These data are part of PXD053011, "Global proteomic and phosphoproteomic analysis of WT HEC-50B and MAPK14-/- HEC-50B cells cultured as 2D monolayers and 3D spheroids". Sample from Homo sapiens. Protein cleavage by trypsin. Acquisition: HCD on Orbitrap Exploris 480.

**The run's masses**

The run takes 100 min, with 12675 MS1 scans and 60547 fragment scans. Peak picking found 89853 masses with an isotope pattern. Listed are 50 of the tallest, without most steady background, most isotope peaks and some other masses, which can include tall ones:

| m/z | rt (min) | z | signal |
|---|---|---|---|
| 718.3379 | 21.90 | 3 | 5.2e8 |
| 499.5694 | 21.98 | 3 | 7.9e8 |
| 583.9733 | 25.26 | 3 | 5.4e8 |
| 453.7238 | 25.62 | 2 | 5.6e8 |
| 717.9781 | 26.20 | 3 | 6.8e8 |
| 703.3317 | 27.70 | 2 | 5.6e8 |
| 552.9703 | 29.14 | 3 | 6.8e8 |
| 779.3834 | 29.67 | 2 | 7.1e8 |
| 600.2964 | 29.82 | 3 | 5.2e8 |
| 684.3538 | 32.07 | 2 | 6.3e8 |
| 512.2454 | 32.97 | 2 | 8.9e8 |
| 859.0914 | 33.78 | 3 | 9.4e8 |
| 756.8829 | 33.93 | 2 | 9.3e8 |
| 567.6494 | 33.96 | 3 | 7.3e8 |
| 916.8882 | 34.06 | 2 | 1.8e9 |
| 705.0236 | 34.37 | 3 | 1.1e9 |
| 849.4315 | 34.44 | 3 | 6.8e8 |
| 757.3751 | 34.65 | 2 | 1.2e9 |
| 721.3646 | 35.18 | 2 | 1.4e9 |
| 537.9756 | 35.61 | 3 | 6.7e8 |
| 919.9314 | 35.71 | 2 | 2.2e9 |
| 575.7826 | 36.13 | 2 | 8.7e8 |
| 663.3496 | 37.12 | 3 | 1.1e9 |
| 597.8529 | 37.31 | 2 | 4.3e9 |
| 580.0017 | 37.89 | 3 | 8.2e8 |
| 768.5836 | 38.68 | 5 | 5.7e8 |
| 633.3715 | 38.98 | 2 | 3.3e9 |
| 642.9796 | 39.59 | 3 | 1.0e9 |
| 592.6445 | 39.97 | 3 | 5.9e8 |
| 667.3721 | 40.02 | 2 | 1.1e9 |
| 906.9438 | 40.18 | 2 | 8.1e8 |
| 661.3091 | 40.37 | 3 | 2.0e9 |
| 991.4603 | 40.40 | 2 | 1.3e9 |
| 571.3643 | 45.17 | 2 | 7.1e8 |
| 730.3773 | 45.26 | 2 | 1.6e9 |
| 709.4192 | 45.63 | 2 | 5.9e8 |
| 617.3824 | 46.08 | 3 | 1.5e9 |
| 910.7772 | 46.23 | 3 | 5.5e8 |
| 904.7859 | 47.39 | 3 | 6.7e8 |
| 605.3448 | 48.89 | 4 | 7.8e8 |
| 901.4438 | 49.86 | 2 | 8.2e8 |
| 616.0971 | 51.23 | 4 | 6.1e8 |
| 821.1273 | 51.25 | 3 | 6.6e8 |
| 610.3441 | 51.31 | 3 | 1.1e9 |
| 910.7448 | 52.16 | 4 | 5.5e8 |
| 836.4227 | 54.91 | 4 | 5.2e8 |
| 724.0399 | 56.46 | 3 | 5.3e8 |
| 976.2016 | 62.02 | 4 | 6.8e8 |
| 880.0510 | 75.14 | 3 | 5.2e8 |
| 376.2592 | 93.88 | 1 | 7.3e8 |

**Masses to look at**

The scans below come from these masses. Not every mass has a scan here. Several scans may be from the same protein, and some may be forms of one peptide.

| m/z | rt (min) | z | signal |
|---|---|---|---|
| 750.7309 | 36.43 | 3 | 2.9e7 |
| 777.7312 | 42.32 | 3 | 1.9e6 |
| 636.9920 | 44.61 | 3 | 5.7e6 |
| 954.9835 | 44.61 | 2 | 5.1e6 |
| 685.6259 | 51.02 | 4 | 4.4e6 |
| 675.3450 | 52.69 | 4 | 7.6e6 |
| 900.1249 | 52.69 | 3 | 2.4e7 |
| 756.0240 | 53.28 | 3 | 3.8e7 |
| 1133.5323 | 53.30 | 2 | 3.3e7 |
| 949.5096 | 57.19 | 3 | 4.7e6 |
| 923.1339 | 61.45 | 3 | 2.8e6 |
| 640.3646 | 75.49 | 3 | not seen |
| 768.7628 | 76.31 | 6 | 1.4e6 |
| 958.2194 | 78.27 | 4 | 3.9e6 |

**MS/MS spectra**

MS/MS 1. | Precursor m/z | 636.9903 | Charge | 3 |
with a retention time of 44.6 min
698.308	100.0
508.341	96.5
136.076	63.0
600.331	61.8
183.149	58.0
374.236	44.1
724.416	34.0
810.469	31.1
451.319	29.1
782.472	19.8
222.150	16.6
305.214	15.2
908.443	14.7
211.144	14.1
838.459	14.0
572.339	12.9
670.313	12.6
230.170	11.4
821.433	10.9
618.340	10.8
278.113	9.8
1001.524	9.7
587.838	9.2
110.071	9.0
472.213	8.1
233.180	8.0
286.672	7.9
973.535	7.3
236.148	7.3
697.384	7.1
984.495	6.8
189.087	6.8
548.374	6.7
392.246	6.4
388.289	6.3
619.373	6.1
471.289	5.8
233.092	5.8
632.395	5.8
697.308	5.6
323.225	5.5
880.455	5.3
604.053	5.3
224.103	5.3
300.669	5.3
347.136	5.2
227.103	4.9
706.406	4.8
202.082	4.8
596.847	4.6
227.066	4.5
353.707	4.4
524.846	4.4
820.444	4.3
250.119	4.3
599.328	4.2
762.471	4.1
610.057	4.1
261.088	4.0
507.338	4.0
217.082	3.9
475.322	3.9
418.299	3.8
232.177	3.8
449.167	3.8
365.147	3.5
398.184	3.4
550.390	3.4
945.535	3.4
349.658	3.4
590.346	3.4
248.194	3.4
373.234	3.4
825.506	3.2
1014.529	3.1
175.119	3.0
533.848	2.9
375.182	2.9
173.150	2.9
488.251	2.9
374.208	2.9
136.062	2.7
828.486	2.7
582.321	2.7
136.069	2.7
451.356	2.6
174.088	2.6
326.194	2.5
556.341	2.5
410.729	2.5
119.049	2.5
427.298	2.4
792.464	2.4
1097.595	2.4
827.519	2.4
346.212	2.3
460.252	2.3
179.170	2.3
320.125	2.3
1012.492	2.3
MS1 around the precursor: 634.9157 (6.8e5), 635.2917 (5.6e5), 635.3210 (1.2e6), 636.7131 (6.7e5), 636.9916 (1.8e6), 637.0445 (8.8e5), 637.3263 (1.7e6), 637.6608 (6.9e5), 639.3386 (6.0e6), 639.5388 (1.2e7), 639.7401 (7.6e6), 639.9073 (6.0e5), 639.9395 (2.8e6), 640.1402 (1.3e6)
Possible sequences:
- [TMTpro]-S[Phospho]PEPIYNSEGK[TMTpro] (0.99)
Fragment annotation:
- 136.076: immonium Y
- 174.088: internal-NS-CO
- 183.149: internal-PI-CO
- 189.087: internal-SE-CO
- 202.082: internal-NS
- 211.144: internal-PI
- 217.082: internal-SE
- 227.103: internal-PE
- 250.119: internal-YN-CO
- 278.113: internal-YN
- 305.214: cleaved tag
- 347.136: internal-YNS-H2O
- 353.707: y4-H2O^2+
- 365.147: internal-YNS
- 374.208: internal-PIY
- 410.729: y5-H2O^2+
- 451.319: y1
- 471.289: b2-H3PO4
- 472.213: b1
- 488.251: internal-PIYN
- 508.341: y2
- 600.331: b3-H3PO4
- 619.373: y3-H2O
- 670.313: a3
- 697.384: b4-H3PO4
- 698.308: b3
- 706.406: y4-H2O
- 724.416: y4
- 810.469: b5-H3PO4
- 820.444: y5-H2O
- 821.433: y5-NH3
- 838.459: y5
- 880.455: a5
- 908.443: b5
- 973.535: b6-H3PO4
- 984.495: y6-NH3
- 1001.524: y6

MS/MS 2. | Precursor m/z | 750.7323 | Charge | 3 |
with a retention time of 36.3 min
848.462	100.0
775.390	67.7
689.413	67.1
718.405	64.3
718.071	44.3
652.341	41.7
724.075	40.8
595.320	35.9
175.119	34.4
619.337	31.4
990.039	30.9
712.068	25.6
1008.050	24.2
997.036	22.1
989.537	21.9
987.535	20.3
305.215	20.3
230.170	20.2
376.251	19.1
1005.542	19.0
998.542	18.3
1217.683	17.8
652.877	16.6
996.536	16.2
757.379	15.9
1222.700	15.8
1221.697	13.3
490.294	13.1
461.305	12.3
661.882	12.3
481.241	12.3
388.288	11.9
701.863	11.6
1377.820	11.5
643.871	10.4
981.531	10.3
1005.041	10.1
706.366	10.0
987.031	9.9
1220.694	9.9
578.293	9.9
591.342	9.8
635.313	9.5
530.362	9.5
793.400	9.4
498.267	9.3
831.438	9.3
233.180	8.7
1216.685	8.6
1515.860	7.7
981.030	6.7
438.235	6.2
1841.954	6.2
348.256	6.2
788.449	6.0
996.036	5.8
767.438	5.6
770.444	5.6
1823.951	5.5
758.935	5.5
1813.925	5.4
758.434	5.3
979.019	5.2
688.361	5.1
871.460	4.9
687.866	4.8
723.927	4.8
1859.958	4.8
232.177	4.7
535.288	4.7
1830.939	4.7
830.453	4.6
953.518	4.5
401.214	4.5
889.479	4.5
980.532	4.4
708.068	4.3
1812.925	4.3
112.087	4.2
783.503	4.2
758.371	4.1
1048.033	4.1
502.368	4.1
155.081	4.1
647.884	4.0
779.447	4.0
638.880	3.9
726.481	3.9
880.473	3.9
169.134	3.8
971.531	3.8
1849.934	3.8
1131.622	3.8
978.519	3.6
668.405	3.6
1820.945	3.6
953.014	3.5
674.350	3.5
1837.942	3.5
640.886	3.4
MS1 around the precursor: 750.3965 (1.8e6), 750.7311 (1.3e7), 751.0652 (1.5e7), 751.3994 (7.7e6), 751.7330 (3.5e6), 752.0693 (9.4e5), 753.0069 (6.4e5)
Possible sequences:
- [TMTpro]-ANESS[Phospho]PK[TMTpro]PVGPPPER (0.99)
Fragment annotation:
- 112.087: immonium R-NH3
- 155.081: internal-GP
- 175.119: y1
- 305.215: cleaved tag
- 348.256: a1
- 376.251: b1
- 401.214: y3
- 481.241: y4-NH3
- 490.294: b2
- 498.267: y4
- 502.368: internal-PK[TMTpro]-CO
- 530.362: internal-PK[TMTpro]
- 578.293: y5-NH3
- 591.342: a3
- 595.320: y5
- 619.337: b3
- 635.313: y6-NH3
- 640.886: y9^2+
- 652.341: y6
- 652.877: b7-H3PO4^2+
- 688.361: b4-H2O
- 689.413: y10^2+
- 701.863: b7^2+
- 706.366: b4
- 718.071: precursor-H3PO4^3+
- 718.405: precursor-H3PO4^3+ M+1
- 723.927: y11-H3PO4^2+
- 726.481: internal-PK[TMTpro]PV
- 767.438: y12-H3PO4^2+
- 775.390: b5-H3PO4
- 779.447: b10-H3PO4^2+
- 783.503: internal-PK[TMTpro]PVG
- 830.453: y8-H2O
- 831.438: y8-NH3
- 848.462: y8
- 1377.820: y10

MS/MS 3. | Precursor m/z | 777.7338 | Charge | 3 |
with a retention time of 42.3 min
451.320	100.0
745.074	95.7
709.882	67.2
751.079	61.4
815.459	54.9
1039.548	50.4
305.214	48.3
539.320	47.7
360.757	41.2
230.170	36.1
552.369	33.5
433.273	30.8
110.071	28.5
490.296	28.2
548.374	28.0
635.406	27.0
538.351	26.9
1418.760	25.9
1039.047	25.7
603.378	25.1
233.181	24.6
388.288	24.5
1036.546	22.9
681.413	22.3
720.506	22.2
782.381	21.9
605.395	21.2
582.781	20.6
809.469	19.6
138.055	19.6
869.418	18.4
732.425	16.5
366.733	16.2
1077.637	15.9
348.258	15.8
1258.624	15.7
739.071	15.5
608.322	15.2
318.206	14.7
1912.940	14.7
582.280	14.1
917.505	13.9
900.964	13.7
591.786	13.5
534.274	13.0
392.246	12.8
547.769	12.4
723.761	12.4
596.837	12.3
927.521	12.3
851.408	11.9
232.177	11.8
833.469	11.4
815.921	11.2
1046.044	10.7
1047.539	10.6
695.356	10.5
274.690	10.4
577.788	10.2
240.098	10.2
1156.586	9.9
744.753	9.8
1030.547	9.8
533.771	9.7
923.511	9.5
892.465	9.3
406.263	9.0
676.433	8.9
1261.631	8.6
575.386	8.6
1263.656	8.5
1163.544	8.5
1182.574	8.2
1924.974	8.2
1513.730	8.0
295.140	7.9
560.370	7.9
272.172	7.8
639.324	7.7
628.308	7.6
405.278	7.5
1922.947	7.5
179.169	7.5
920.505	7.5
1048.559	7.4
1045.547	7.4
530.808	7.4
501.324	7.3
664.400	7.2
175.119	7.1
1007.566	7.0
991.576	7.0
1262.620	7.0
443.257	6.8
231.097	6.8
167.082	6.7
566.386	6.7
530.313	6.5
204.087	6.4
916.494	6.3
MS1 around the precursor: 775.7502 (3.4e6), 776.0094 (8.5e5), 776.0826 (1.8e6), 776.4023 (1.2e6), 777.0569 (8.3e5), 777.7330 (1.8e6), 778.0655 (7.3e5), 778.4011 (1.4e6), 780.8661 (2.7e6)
Possible sequences:
- [TMTpro]-QGIET[Phospho]PEDQNDLRK[TMTpro] (0.99)
Fragment annotation:
- 305.214: cleaved tag
- 360.757: y3^2+
- 405.278: a1
- 433.273: b1
- 451.320: y1
- 490.296: b2
- 530.313: y6-H2O^2+
- 530.808: y6-NH3^2+
- 539.320: y6^2+
- 575.386: a3
- 596.837: y7^2+
- 603.378: b3
- 709.882: y9^2+
- 720.506: y3
- 732.425: b4
- 745.074: precursor-H3PO4^3+
- 815.459: b5-H3PO4
- 815.921: y11-H3PO4^2+
- 1077.637: y6
- 1156.586: b8-H3PO4
- 1418.760: y9

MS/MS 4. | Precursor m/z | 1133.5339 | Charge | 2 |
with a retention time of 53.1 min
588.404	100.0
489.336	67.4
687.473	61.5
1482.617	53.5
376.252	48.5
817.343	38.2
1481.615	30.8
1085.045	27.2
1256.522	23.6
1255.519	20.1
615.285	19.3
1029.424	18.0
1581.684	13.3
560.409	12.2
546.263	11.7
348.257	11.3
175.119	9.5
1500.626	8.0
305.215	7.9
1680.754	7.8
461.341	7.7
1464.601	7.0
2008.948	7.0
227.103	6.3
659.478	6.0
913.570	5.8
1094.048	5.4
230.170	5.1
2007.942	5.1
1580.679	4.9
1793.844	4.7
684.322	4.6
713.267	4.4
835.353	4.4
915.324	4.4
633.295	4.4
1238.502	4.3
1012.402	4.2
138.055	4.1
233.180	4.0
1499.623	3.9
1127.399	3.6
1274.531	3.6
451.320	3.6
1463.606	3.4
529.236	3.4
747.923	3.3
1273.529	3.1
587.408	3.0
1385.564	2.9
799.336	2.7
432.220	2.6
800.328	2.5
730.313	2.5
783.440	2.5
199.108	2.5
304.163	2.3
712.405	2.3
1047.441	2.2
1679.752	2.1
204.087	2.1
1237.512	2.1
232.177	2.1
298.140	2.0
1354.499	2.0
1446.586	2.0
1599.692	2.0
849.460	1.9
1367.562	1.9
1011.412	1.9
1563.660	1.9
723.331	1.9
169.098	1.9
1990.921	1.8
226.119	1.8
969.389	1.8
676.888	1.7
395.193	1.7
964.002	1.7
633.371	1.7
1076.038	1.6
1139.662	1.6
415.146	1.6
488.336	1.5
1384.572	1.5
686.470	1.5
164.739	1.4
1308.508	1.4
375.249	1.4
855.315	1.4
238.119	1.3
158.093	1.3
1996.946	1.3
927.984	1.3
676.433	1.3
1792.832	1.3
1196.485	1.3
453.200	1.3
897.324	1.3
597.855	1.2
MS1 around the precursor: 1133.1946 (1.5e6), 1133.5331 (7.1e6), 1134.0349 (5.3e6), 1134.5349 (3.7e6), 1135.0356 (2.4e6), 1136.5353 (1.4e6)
Possible sequences:
- [TMTpro]-ALVVPEPEPDSDS[Phospho]NQER (0.95)
Fragment annotation:
- 158.093: y1-NH3
- 175.119: y1
- 199.108: internal-PE-CO
- 227.103: internal-PE
- 304.163: y2
- 305.215: cleaved tag
- 348.257: a1
- 376.252: b1
- 415.146: internal-PDSD
- 432.220: y3
- 453.200: internal-PEPE
- 461.341: a2
- 489.336: b2
- 529.236: y4-NH3
- 546.263: y4
- 560.409: a3
- 588.404: b3
- 615.285: y5-H3PO4
- 659.478: a4
- 687.473: b4
- 713.267: y5
- 730.313: y6-H3PO4
- 817.343: y7-H3PO4
- 913.570: b6
- 915.324: y7
- 1029.424: y9-H3PO4
- 1127.399: y9
- 1139.662: b8
- 1255.519: y11-H3PO4
- 1256.522: y11-H3PO4 M+1
- 1384.572: y12-H3PO4
- 1481.615: y13-H3PO4
- 1482.617: y13-H3PO4 M+1
- 1580.679: y14-H3PO4
- 1679.752: y15-H3PO4
- 1792.832: y16-H3PO4

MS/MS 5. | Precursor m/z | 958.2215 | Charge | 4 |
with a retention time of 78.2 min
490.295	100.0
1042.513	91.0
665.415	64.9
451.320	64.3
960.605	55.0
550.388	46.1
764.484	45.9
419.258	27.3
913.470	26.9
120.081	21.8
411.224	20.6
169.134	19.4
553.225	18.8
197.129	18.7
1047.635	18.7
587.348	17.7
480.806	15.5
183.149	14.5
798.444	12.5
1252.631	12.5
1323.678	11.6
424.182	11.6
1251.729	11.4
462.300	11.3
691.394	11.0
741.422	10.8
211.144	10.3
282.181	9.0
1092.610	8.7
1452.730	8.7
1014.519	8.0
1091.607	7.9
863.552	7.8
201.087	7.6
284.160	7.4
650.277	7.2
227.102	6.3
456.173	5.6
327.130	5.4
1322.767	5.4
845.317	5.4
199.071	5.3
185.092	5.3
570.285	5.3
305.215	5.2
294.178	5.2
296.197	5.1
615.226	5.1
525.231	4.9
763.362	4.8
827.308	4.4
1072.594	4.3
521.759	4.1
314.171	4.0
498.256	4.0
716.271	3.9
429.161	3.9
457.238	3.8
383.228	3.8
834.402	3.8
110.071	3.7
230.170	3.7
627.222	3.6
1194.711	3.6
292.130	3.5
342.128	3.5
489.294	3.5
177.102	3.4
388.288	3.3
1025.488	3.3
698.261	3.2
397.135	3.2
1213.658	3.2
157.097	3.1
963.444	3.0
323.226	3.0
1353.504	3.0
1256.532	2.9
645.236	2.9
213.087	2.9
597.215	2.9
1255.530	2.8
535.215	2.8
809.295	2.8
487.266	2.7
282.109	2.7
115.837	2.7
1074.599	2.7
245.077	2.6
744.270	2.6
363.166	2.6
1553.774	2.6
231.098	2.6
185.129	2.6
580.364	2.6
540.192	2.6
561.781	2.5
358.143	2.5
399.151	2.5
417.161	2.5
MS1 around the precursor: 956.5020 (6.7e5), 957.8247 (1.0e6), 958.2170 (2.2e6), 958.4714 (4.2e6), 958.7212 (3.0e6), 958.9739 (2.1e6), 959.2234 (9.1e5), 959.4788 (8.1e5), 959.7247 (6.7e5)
Possible sequences:
- [TMTpro]-NAPPGGDEPLAETES[Phospho]ESEAELAGFSPVVDVK[TMTpro] (0.50)
- [TMTpro]-NAPPGGDEPLAETESES[Phospho]EAELAGFSPVVDVK[TMTpro] (0.45)
Fragment annotation, assuming the first:
- 120.081: immonium F
- 157.097: internal-SP-CO
- 169.134: internal-PV-CO
- 183.149: internal-PL-CO
- 185.092: internal-SP
- 185.129: internal-LA
- 197.129: internal-PV
- 201.087: internal-AE
- 211.144: internal-PL
- 213.087: internal-ET-H2O
- 227.102: internal-EP
- 231.098: internal-ET
- 245.077: internal-DE
- 282.181: internal-PLA
- 284.160: internal-SPV
- 292.130: internal-GFS
- 296.197: internal-PVV
- 305.215: cleaved tag
- 314.171: internal-LAE
- 327.130: internal-PGGD
- 342.128: internal-DEP
- 363.166: internal-AGFS
- 383.228: internal-SPVV
- 399.151: internal-GDEP
- 411.224: internal-EPLA
- 417.161: internal-ESEA
- 419.258: b1
- 424.182: internal-PPGGD
- 451.320: y1
- 456.173: internal-PGGDE
- 462.300: a2
- 480.806: y6^2+
- 490.295: b2
- 550.388: y2
- 553.225: internal-PPGGDE
- 587.348: b3
- 665.415: y3
- 741.422: b5
- 764.484: y4
- 798.444: b6
- 863.552: y5
- 913.470: b7
- 960.605: y6
- 1014.519: a8
- 1025.488: b8-NH3
- 1042.513: b8
- 1047.635: y7
- 1194.711: y8
- 1251.729: y9
- 1322.767: y10
- 1323.678: b11
- 1452.730: b12
- 1553.774: b13

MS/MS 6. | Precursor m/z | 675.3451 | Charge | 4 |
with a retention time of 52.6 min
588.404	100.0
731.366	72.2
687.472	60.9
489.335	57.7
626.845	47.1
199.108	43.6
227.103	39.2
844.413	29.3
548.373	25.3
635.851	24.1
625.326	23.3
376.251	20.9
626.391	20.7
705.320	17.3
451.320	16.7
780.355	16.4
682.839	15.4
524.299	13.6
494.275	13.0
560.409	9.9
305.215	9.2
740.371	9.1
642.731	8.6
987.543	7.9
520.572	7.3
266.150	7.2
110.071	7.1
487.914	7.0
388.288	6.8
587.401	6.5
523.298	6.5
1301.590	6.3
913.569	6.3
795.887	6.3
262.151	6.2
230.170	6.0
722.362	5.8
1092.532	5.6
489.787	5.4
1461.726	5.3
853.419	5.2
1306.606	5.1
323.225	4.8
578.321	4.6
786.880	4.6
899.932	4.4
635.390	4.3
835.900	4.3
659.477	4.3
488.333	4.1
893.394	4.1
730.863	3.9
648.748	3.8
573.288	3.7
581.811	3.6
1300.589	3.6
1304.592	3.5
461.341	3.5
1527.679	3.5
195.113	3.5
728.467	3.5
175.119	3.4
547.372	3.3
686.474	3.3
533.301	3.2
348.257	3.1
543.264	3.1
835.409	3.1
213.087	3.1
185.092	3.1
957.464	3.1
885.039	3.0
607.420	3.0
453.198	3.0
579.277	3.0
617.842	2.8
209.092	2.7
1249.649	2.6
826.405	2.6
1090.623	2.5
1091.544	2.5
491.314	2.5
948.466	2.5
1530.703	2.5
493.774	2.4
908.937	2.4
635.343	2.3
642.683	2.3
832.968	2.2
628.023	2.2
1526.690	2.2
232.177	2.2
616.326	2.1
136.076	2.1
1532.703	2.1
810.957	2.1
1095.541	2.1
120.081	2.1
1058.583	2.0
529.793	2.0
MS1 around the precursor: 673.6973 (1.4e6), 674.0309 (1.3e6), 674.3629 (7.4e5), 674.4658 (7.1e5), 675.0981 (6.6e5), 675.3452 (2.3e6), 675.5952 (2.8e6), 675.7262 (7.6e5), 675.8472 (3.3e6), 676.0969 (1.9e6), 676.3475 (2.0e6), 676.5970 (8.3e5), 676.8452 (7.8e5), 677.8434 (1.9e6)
Compared with scan 4, the neutral mass is about 432.30 Da heavier. Shared peaks include scan 4's b1, b2, b3, b4 and b6. Moved by the same mass: scan 4's y1 to 607.420 (y2 here).
Possible sequences:
- [TMTpro]-ALVVPEPEPDSDS[Phospho]NQERK[TMTpro] (0.98)
Fragment annotation:
- 185.092: internal-PD-CO
- 199.108: internal-PE-CO
- 209.092: internal-PE-H2O
- 213.087: internal-PD
- 227.103: internal-PE
- 305.215: cleaved tag
- 348.257: a1
- 376.251: b1
- 451.320: y1
- 453.198: internal-PEPE
- 461.341: a2
- 489.335: b2
- 489.787: y5^2+
- 520.572: y10^3+
- 524.299: y6-H3PO4^2+
- 560.409: a3
- 573.288: y6^2+
- 581.811: y7-H3PO4^2+
- 588.404: b3
- 607.420: y2
- 625.326: y8-H3PO4^2+
- 659.477: a4
- 682.839: y9-H3PO4^2+
- 687.472: b4
- 731.366: y10-H3PO4^2+
- 780.355: y10^2+
- 795.887: y11-H3PO4^2+
- 844.413: y12-H3PO4^2+
- 893.394: y12^2+
- 908.937: y13-H3PO4^2+
- 913.569: b6
- 957.464: y14-H3PO4^2+
- 1249.649: y8-H3PO4
- 1461.726: y10-H3PO4

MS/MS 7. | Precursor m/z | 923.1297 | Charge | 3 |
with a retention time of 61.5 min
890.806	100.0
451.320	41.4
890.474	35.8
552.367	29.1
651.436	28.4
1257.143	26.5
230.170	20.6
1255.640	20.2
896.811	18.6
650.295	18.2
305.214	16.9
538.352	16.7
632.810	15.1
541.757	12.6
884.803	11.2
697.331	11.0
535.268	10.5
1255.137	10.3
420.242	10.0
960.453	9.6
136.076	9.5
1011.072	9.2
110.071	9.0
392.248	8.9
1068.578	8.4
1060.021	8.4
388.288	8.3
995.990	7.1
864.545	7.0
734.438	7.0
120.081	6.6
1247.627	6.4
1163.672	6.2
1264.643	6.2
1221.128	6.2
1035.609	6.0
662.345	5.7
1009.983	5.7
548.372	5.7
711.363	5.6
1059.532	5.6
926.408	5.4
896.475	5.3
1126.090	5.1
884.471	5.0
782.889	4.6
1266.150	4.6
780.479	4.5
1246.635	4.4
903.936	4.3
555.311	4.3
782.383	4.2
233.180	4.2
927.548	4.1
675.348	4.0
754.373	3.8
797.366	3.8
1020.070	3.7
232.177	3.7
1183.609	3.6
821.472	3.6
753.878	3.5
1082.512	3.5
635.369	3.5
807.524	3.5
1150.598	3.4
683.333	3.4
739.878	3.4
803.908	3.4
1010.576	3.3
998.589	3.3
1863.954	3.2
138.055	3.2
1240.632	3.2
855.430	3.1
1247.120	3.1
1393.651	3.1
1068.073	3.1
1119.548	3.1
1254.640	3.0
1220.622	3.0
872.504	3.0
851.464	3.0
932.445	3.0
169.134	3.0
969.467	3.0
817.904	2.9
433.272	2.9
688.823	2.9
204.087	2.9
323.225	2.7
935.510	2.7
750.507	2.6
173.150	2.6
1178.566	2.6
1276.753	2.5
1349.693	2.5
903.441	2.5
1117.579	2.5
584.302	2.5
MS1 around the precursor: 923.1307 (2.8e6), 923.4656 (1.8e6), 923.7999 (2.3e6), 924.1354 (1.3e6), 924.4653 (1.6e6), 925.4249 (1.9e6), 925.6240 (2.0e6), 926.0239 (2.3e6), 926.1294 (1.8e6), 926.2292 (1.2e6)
Possible sequences:
- [TMTpro]-DDDFERIS[Phospho]ELGAGNGGVVTK[TMTpro] (0.99)
Fragment annotation:
- 120.081: immonium F
- 305.214: cleaved tag
- 392.248: a1
- 420.242: b1
- 451.320: y1
- 535.268: b2
- 541.757: b6^2+
- 552.367: y2
- 632.810: b8-H3PO4^2+
- 650.295: b3
- 651.436: y3
- 697.331: b9-H3PO4^2+
- 750.507: y4
- 753.878: b10-H3PO4^2+
- 754.373: b10-H3PO4^2+ M+1
- 782.383: b11-H3PO4^2+
- 782.889: b11-H3PO4^2+ M+1
- 797.366: b4
- 807.524: y5
- 817.904: b12-H3PO4^2+
- 864.545: y6
- 872.504: y15-H3PO4^2+
- 890.474: precursor-H3PO4^3+
- 890.806: precursor-H3PO4^3+ M+1
- 903.441: b14-H3PO4^2+
- 903.936: b14-H3PO4^2+ M+1
- 926.408: b5
- 960.453: b16-H3PO4^2+
- 1009.983: b17-H3PO4^2+
- 1035.609: y8
- 1068.073: y18-H3PO4^2+
- 1082.512: b6
- 1163.672: y10
- 1178.566: b7-NH3
- 1276.753: y11
- 1393.651: b9-H3PO4

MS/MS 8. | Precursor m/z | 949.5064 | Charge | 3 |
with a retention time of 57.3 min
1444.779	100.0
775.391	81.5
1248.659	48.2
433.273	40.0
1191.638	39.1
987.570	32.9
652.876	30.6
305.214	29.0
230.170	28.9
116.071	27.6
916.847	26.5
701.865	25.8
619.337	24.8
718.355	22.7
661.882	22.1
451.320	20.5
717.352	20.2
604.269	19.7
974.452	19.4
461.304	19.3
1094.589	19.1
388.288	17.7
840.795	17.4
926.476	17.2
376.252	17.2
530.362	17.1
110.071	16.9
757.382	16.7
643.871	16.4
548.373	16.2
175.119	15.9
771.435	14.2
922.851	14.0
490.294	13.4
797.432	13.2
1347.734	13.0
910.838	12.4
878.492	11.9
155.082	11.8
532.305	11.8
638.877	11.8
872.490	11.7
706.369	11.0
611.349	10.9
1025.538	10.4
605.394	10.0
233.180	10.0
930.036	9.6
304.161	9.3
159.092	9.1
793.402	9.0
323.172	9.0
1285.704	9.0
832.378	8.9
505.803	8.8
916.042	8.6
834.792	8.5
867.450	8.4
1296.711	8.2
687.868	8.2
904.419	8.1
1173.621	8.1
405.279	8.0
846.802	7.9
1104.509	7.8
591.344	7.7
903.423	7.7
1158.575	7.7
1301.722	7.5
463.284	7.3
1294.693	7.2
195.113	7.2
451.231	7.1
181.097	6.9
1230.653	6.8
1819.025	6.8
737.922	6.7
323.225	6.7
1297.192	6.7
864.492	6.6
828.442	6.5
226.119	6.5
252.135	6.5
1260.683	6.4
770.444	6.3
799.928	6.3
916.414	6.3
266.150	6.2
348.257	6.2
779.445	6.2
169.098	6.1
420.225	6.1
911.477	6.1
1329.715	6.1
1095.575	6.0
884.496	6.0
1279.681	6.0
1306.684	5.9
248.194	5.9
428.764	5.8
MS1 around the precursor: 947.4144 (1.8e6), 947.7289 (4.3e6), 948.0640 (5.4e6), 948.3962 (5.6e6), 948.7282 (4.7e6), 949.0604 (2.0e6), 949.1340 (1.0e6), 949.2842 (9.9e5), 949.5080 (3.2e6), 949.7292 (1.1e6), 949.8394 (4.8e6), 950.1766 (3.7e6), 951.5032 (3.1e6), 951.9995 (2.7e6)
Compared with scan 2, this peptide measures about 596.32 Da heavier. Shared peaks include scan 2's b1, b2, b3, b4 and b7^2+. Moved by the same mass: that scan's y1 to 771.435 (y7 here), y4 to 1094.589 (y10 here), y5 to 1191.638 (y11 here), y6 to 1248.659 (y12 here), y8 to 1444.779 (y14 here).
Possible sequences:
- [TMTpro]-ANESS[Phospho]PK[TMTpro]PVGPPPERDIASLP (0.98)
Fragment annotation:
- 116.071: y1
- 155.082: internal-GP
- 195.113: internal-PP
- 252.135: internal-GPP
- 305.214: cleaved tag
- 348.257: a1
- 376.252: b1
- 490.294: b2
- 530.362: internal-PK[TMTpro]
- 591.344: a3
- 619.337: b3
- 652.876: b7-H3PO4^2+
- 701.865: b7^2+
- 706.369: b4
- 771.435: y7
- 775.391: b5-H3PO4
- 779.445: b10-H3PO4^2+
- 799.928: b9^2+
- 828.442: b10^2+
- 916.847: precursor-H3PO4^3+
- 930.036: y15-H2O^2+
- 987.570: y16^2+
- 1094.589: y10
- 1173.621: y11-H2O
- 1191.638: y11
- 1230.653: b17^2+
- 1248.659: y12
- 1260.683: b19-H3PO4^2+
- 1329.715: y13-H2O
- 1347.734: y13
- 1444.779: y14

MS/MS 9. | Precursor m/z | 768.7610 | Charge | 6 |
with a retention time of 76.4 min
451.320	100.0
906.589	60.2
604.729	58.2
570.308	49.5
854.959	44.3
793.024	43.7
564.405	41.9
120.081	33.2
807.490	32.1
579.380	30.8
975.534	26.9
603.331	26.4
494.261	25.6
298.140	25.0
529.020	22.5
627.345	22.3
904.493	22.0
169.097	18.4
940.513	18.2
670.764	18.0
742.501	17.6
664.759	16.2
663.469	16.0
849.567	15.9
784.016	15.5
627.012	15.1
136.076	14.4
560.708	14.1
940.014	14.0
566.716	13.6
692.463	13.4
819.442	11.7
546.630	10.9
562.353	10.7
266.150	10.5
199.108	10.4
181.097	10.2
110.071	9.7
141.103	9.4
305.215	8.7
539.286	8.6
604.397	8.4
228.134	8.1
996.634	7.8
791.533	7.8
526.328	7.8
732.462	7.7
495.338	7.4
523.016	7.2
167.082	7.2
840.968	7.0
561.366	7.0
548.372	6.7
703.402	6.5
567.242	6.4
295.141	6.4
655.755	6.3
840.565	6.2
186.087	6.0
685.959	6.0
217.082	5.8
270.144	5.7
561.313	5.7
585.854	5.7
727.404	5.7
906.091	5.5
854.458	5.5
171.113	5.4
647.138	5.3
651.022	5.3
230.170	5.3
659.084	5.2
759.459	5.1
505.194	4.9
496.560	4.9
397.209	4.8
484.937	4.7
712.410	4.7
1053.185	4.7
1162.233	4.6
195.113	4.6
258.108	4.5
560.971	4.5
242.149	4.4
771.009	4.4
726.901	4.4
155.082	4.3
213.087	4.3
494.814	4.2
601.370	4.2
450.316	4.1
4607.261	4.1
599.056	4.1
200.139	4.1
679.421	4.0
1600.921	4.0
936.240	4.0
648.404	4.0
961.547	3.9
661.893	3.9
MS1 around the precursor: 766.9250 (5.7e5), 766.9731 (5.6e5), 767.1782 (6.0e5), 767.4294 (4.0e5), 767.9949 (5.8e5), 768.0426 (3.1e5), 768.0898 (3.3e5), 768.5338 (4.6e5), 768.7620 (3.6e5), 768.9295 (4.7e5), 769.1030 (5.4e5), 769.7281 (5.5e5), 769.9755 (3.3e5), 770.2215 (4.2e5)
Possible sequences:
- [TMTpro]-RK[TMTpro]PVLPALTINPT[Phospho]IAEGPSPTSEGASEANLVDLQK[TMTpro] isolated at M+1 (0.50)
- [TMTpro]-RK[TMTpro]PVLPALTINPTIAEGPS[Phospho]PTSEGASEANLVDLQK[TMTpro] isolated at M+1 (0.20)
- [TMTpro]-RK[TMTpro]PVLPALTINPTIAEGPSPTSEGAS[Phospho]EANLVDLQK[TMTpro] isolated at M+1 (0.05)
- [TMTpro]-RK[TMTpro]PVLPALTINPTIAEGPSPTS[Phospho]EGASEANLVDLQK[TMTpro] isolated at M+1 (0.05)
Fragment annotation, assuming the first:
- 258.108: internal-AEG
- 305.215: cleaved tag
- 451.320: y1
- 495.338: b8^3+
- 529.020: b9^3+
- 561.366: y2-H2O
- 562.353: y2-NH3
- 566.716: b10^3+
- 579.380: y2
- 604.729: b11^3+
- 685.959: b7^2+
- 692.463: y3
- 742.501: b8^2+
- 784.016: b9-H2O^2+
- 793.024: b9^2+
- 807.490: y4
- 840.565: b10-H2O^2+
- 849.567: b10^2+
- 906.589: b11^2+
- 996.634: b13-H3PO4^2+
- 1053.185: b14-H3PO4^2+

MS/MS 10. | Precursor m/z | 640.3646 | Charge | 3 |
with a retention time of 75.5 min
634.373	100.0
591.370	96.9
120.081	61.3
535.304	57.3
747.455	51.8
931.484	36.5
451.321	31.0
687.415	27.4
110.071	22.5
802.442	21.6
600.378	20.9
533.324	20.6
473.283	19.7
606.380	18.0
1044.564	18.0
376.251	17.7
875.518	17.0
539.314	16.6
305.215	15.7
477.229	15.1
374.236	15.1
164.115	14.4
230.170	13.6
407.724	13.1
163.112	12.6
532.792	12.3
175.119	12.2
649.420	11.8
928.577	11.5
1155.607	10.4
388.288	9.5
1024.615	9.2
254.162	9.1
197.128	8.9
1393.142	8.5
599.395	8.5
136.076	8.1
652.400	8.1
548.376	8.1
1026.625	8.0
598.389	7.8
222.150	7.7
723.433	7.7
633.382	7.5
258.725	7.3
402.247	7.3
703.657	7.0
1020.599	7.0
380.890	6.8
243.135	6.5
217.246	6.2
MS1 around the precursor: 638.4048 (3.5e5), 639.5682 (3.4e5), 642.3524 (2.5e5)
Possible sequences:
- [TMTpro]-TEVIQLEDTLAQVR (0.99)
Fragment annotation:
- 175.119: y1
- 243.135: internal-LE
- 305.215: cleaved tag
- 402.247: y3
- 473.283: y4
- 535.304: b2
- 606.380: a3
- 634.373: b3
- 687.415: y6
- 747.455: b4
- 802.442: y7
- 875.518: b5
- 931.484: y8
- 1044.564: y9
- 1155.607: y10-NH3

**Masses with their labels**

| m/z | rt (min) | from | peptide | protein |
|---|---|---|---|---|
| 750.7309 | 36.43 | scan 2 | [TMTpro]-ANESS[Phospho]PK[TMTpro]PVGPPPER | AIF1L |
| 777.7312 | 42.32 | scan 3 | [TMTpro]-QGIET[Phospho]PEDQNDLRK[TMTpro] | SF1 (or a close relative) |
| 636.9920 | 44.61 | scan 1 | [TMTpro]-S[Phospho]PEPIYNSEGK[TMTpro] | SF1 (or a close relative) |
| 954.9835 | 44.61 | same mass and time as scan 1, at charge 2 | [TMTpro]-S[Phospho]PEPIYNSEGK[TMTpro] | SF1 (or a close relative) |
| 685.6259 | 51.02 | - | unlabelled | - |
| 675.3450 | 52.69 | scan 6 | [TMTpro]-ALVVPEPEPDSDS[Phospho]NQERK[TMTpro] | RNF20 |
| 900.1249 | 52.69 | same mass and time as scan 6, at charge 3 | [TMTpro]-ALVVPEPEPDSDS[Phospho]NQERK[TMTpro] | RNF20 |
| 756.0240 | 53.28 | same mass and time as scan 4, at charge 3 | [TMTpro]-ALVVPEPEPDSDS[Phospho]NQER | RNF20 |
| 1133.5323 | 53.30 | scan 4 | [TMTpro]-ALVVPEPEPDSDS[Phospho]NQER | RNF20 |
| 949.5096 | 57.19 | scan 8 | [TMTpro]-ANESS[Phospho]PK[TMTpro]PVGPPPERDIASLP | AIF1L |
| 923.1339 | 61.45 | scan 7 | [TMTpro]-DDDFERIS[Phospho]ELGAGNGGVVTK[TMTpro] | MAP2K2 |
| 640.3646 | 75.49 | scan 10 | [TMTpro]-TEVIQLEDTLAQVR | RNF20 (or a close relative) |
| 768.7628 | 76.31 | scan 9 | [TMTpro]-RK[TMTpro]PVLPALTINPT[Phospho]IAEGPSPTSEGASEANLVDLQK[TMTpro] isolated at M+1 (site uncertain) | MAP2K2 |
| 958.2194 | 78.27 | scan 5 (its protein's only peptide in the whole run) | [TMTpro]-NAPPGGDEPLAETES[Phospho]ESEAELAGFSPVVDVK[TMTpro] (site uncertain) | RETREG2 (rests on one peptide) |

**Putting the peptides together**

- Scans 1 and 3: 2 peptides of Isoform 5 of Splicing factor 1 (SF1, Q15637-5). These scans cover residues 207-217 and 353-366 of its 673 residues. Each could also come from a close relative.
- Scans 2 and 8: 2 peptides of Allograft inflammatory factor 1-like (AIF1L, Q9BQI0). These scans cover residues 130-150 of its 150 residues.
- Scans 4, 6 and 10: 3 peptides of E3 ubiquitin-protein ligase BRE1A (RNF20, Q5VTR2). These scans cover residues 126-143 and 436-449 of its 975 residues. 1 of the peptides could also come from a close relative.
- Scans 7 and 9: 2 peptides of Dual specificity mitogen-activated protein kinase kinase 2 (MAP2K2, P36507). These scans cover residues 5-39 and 69-88 of its 400 residues.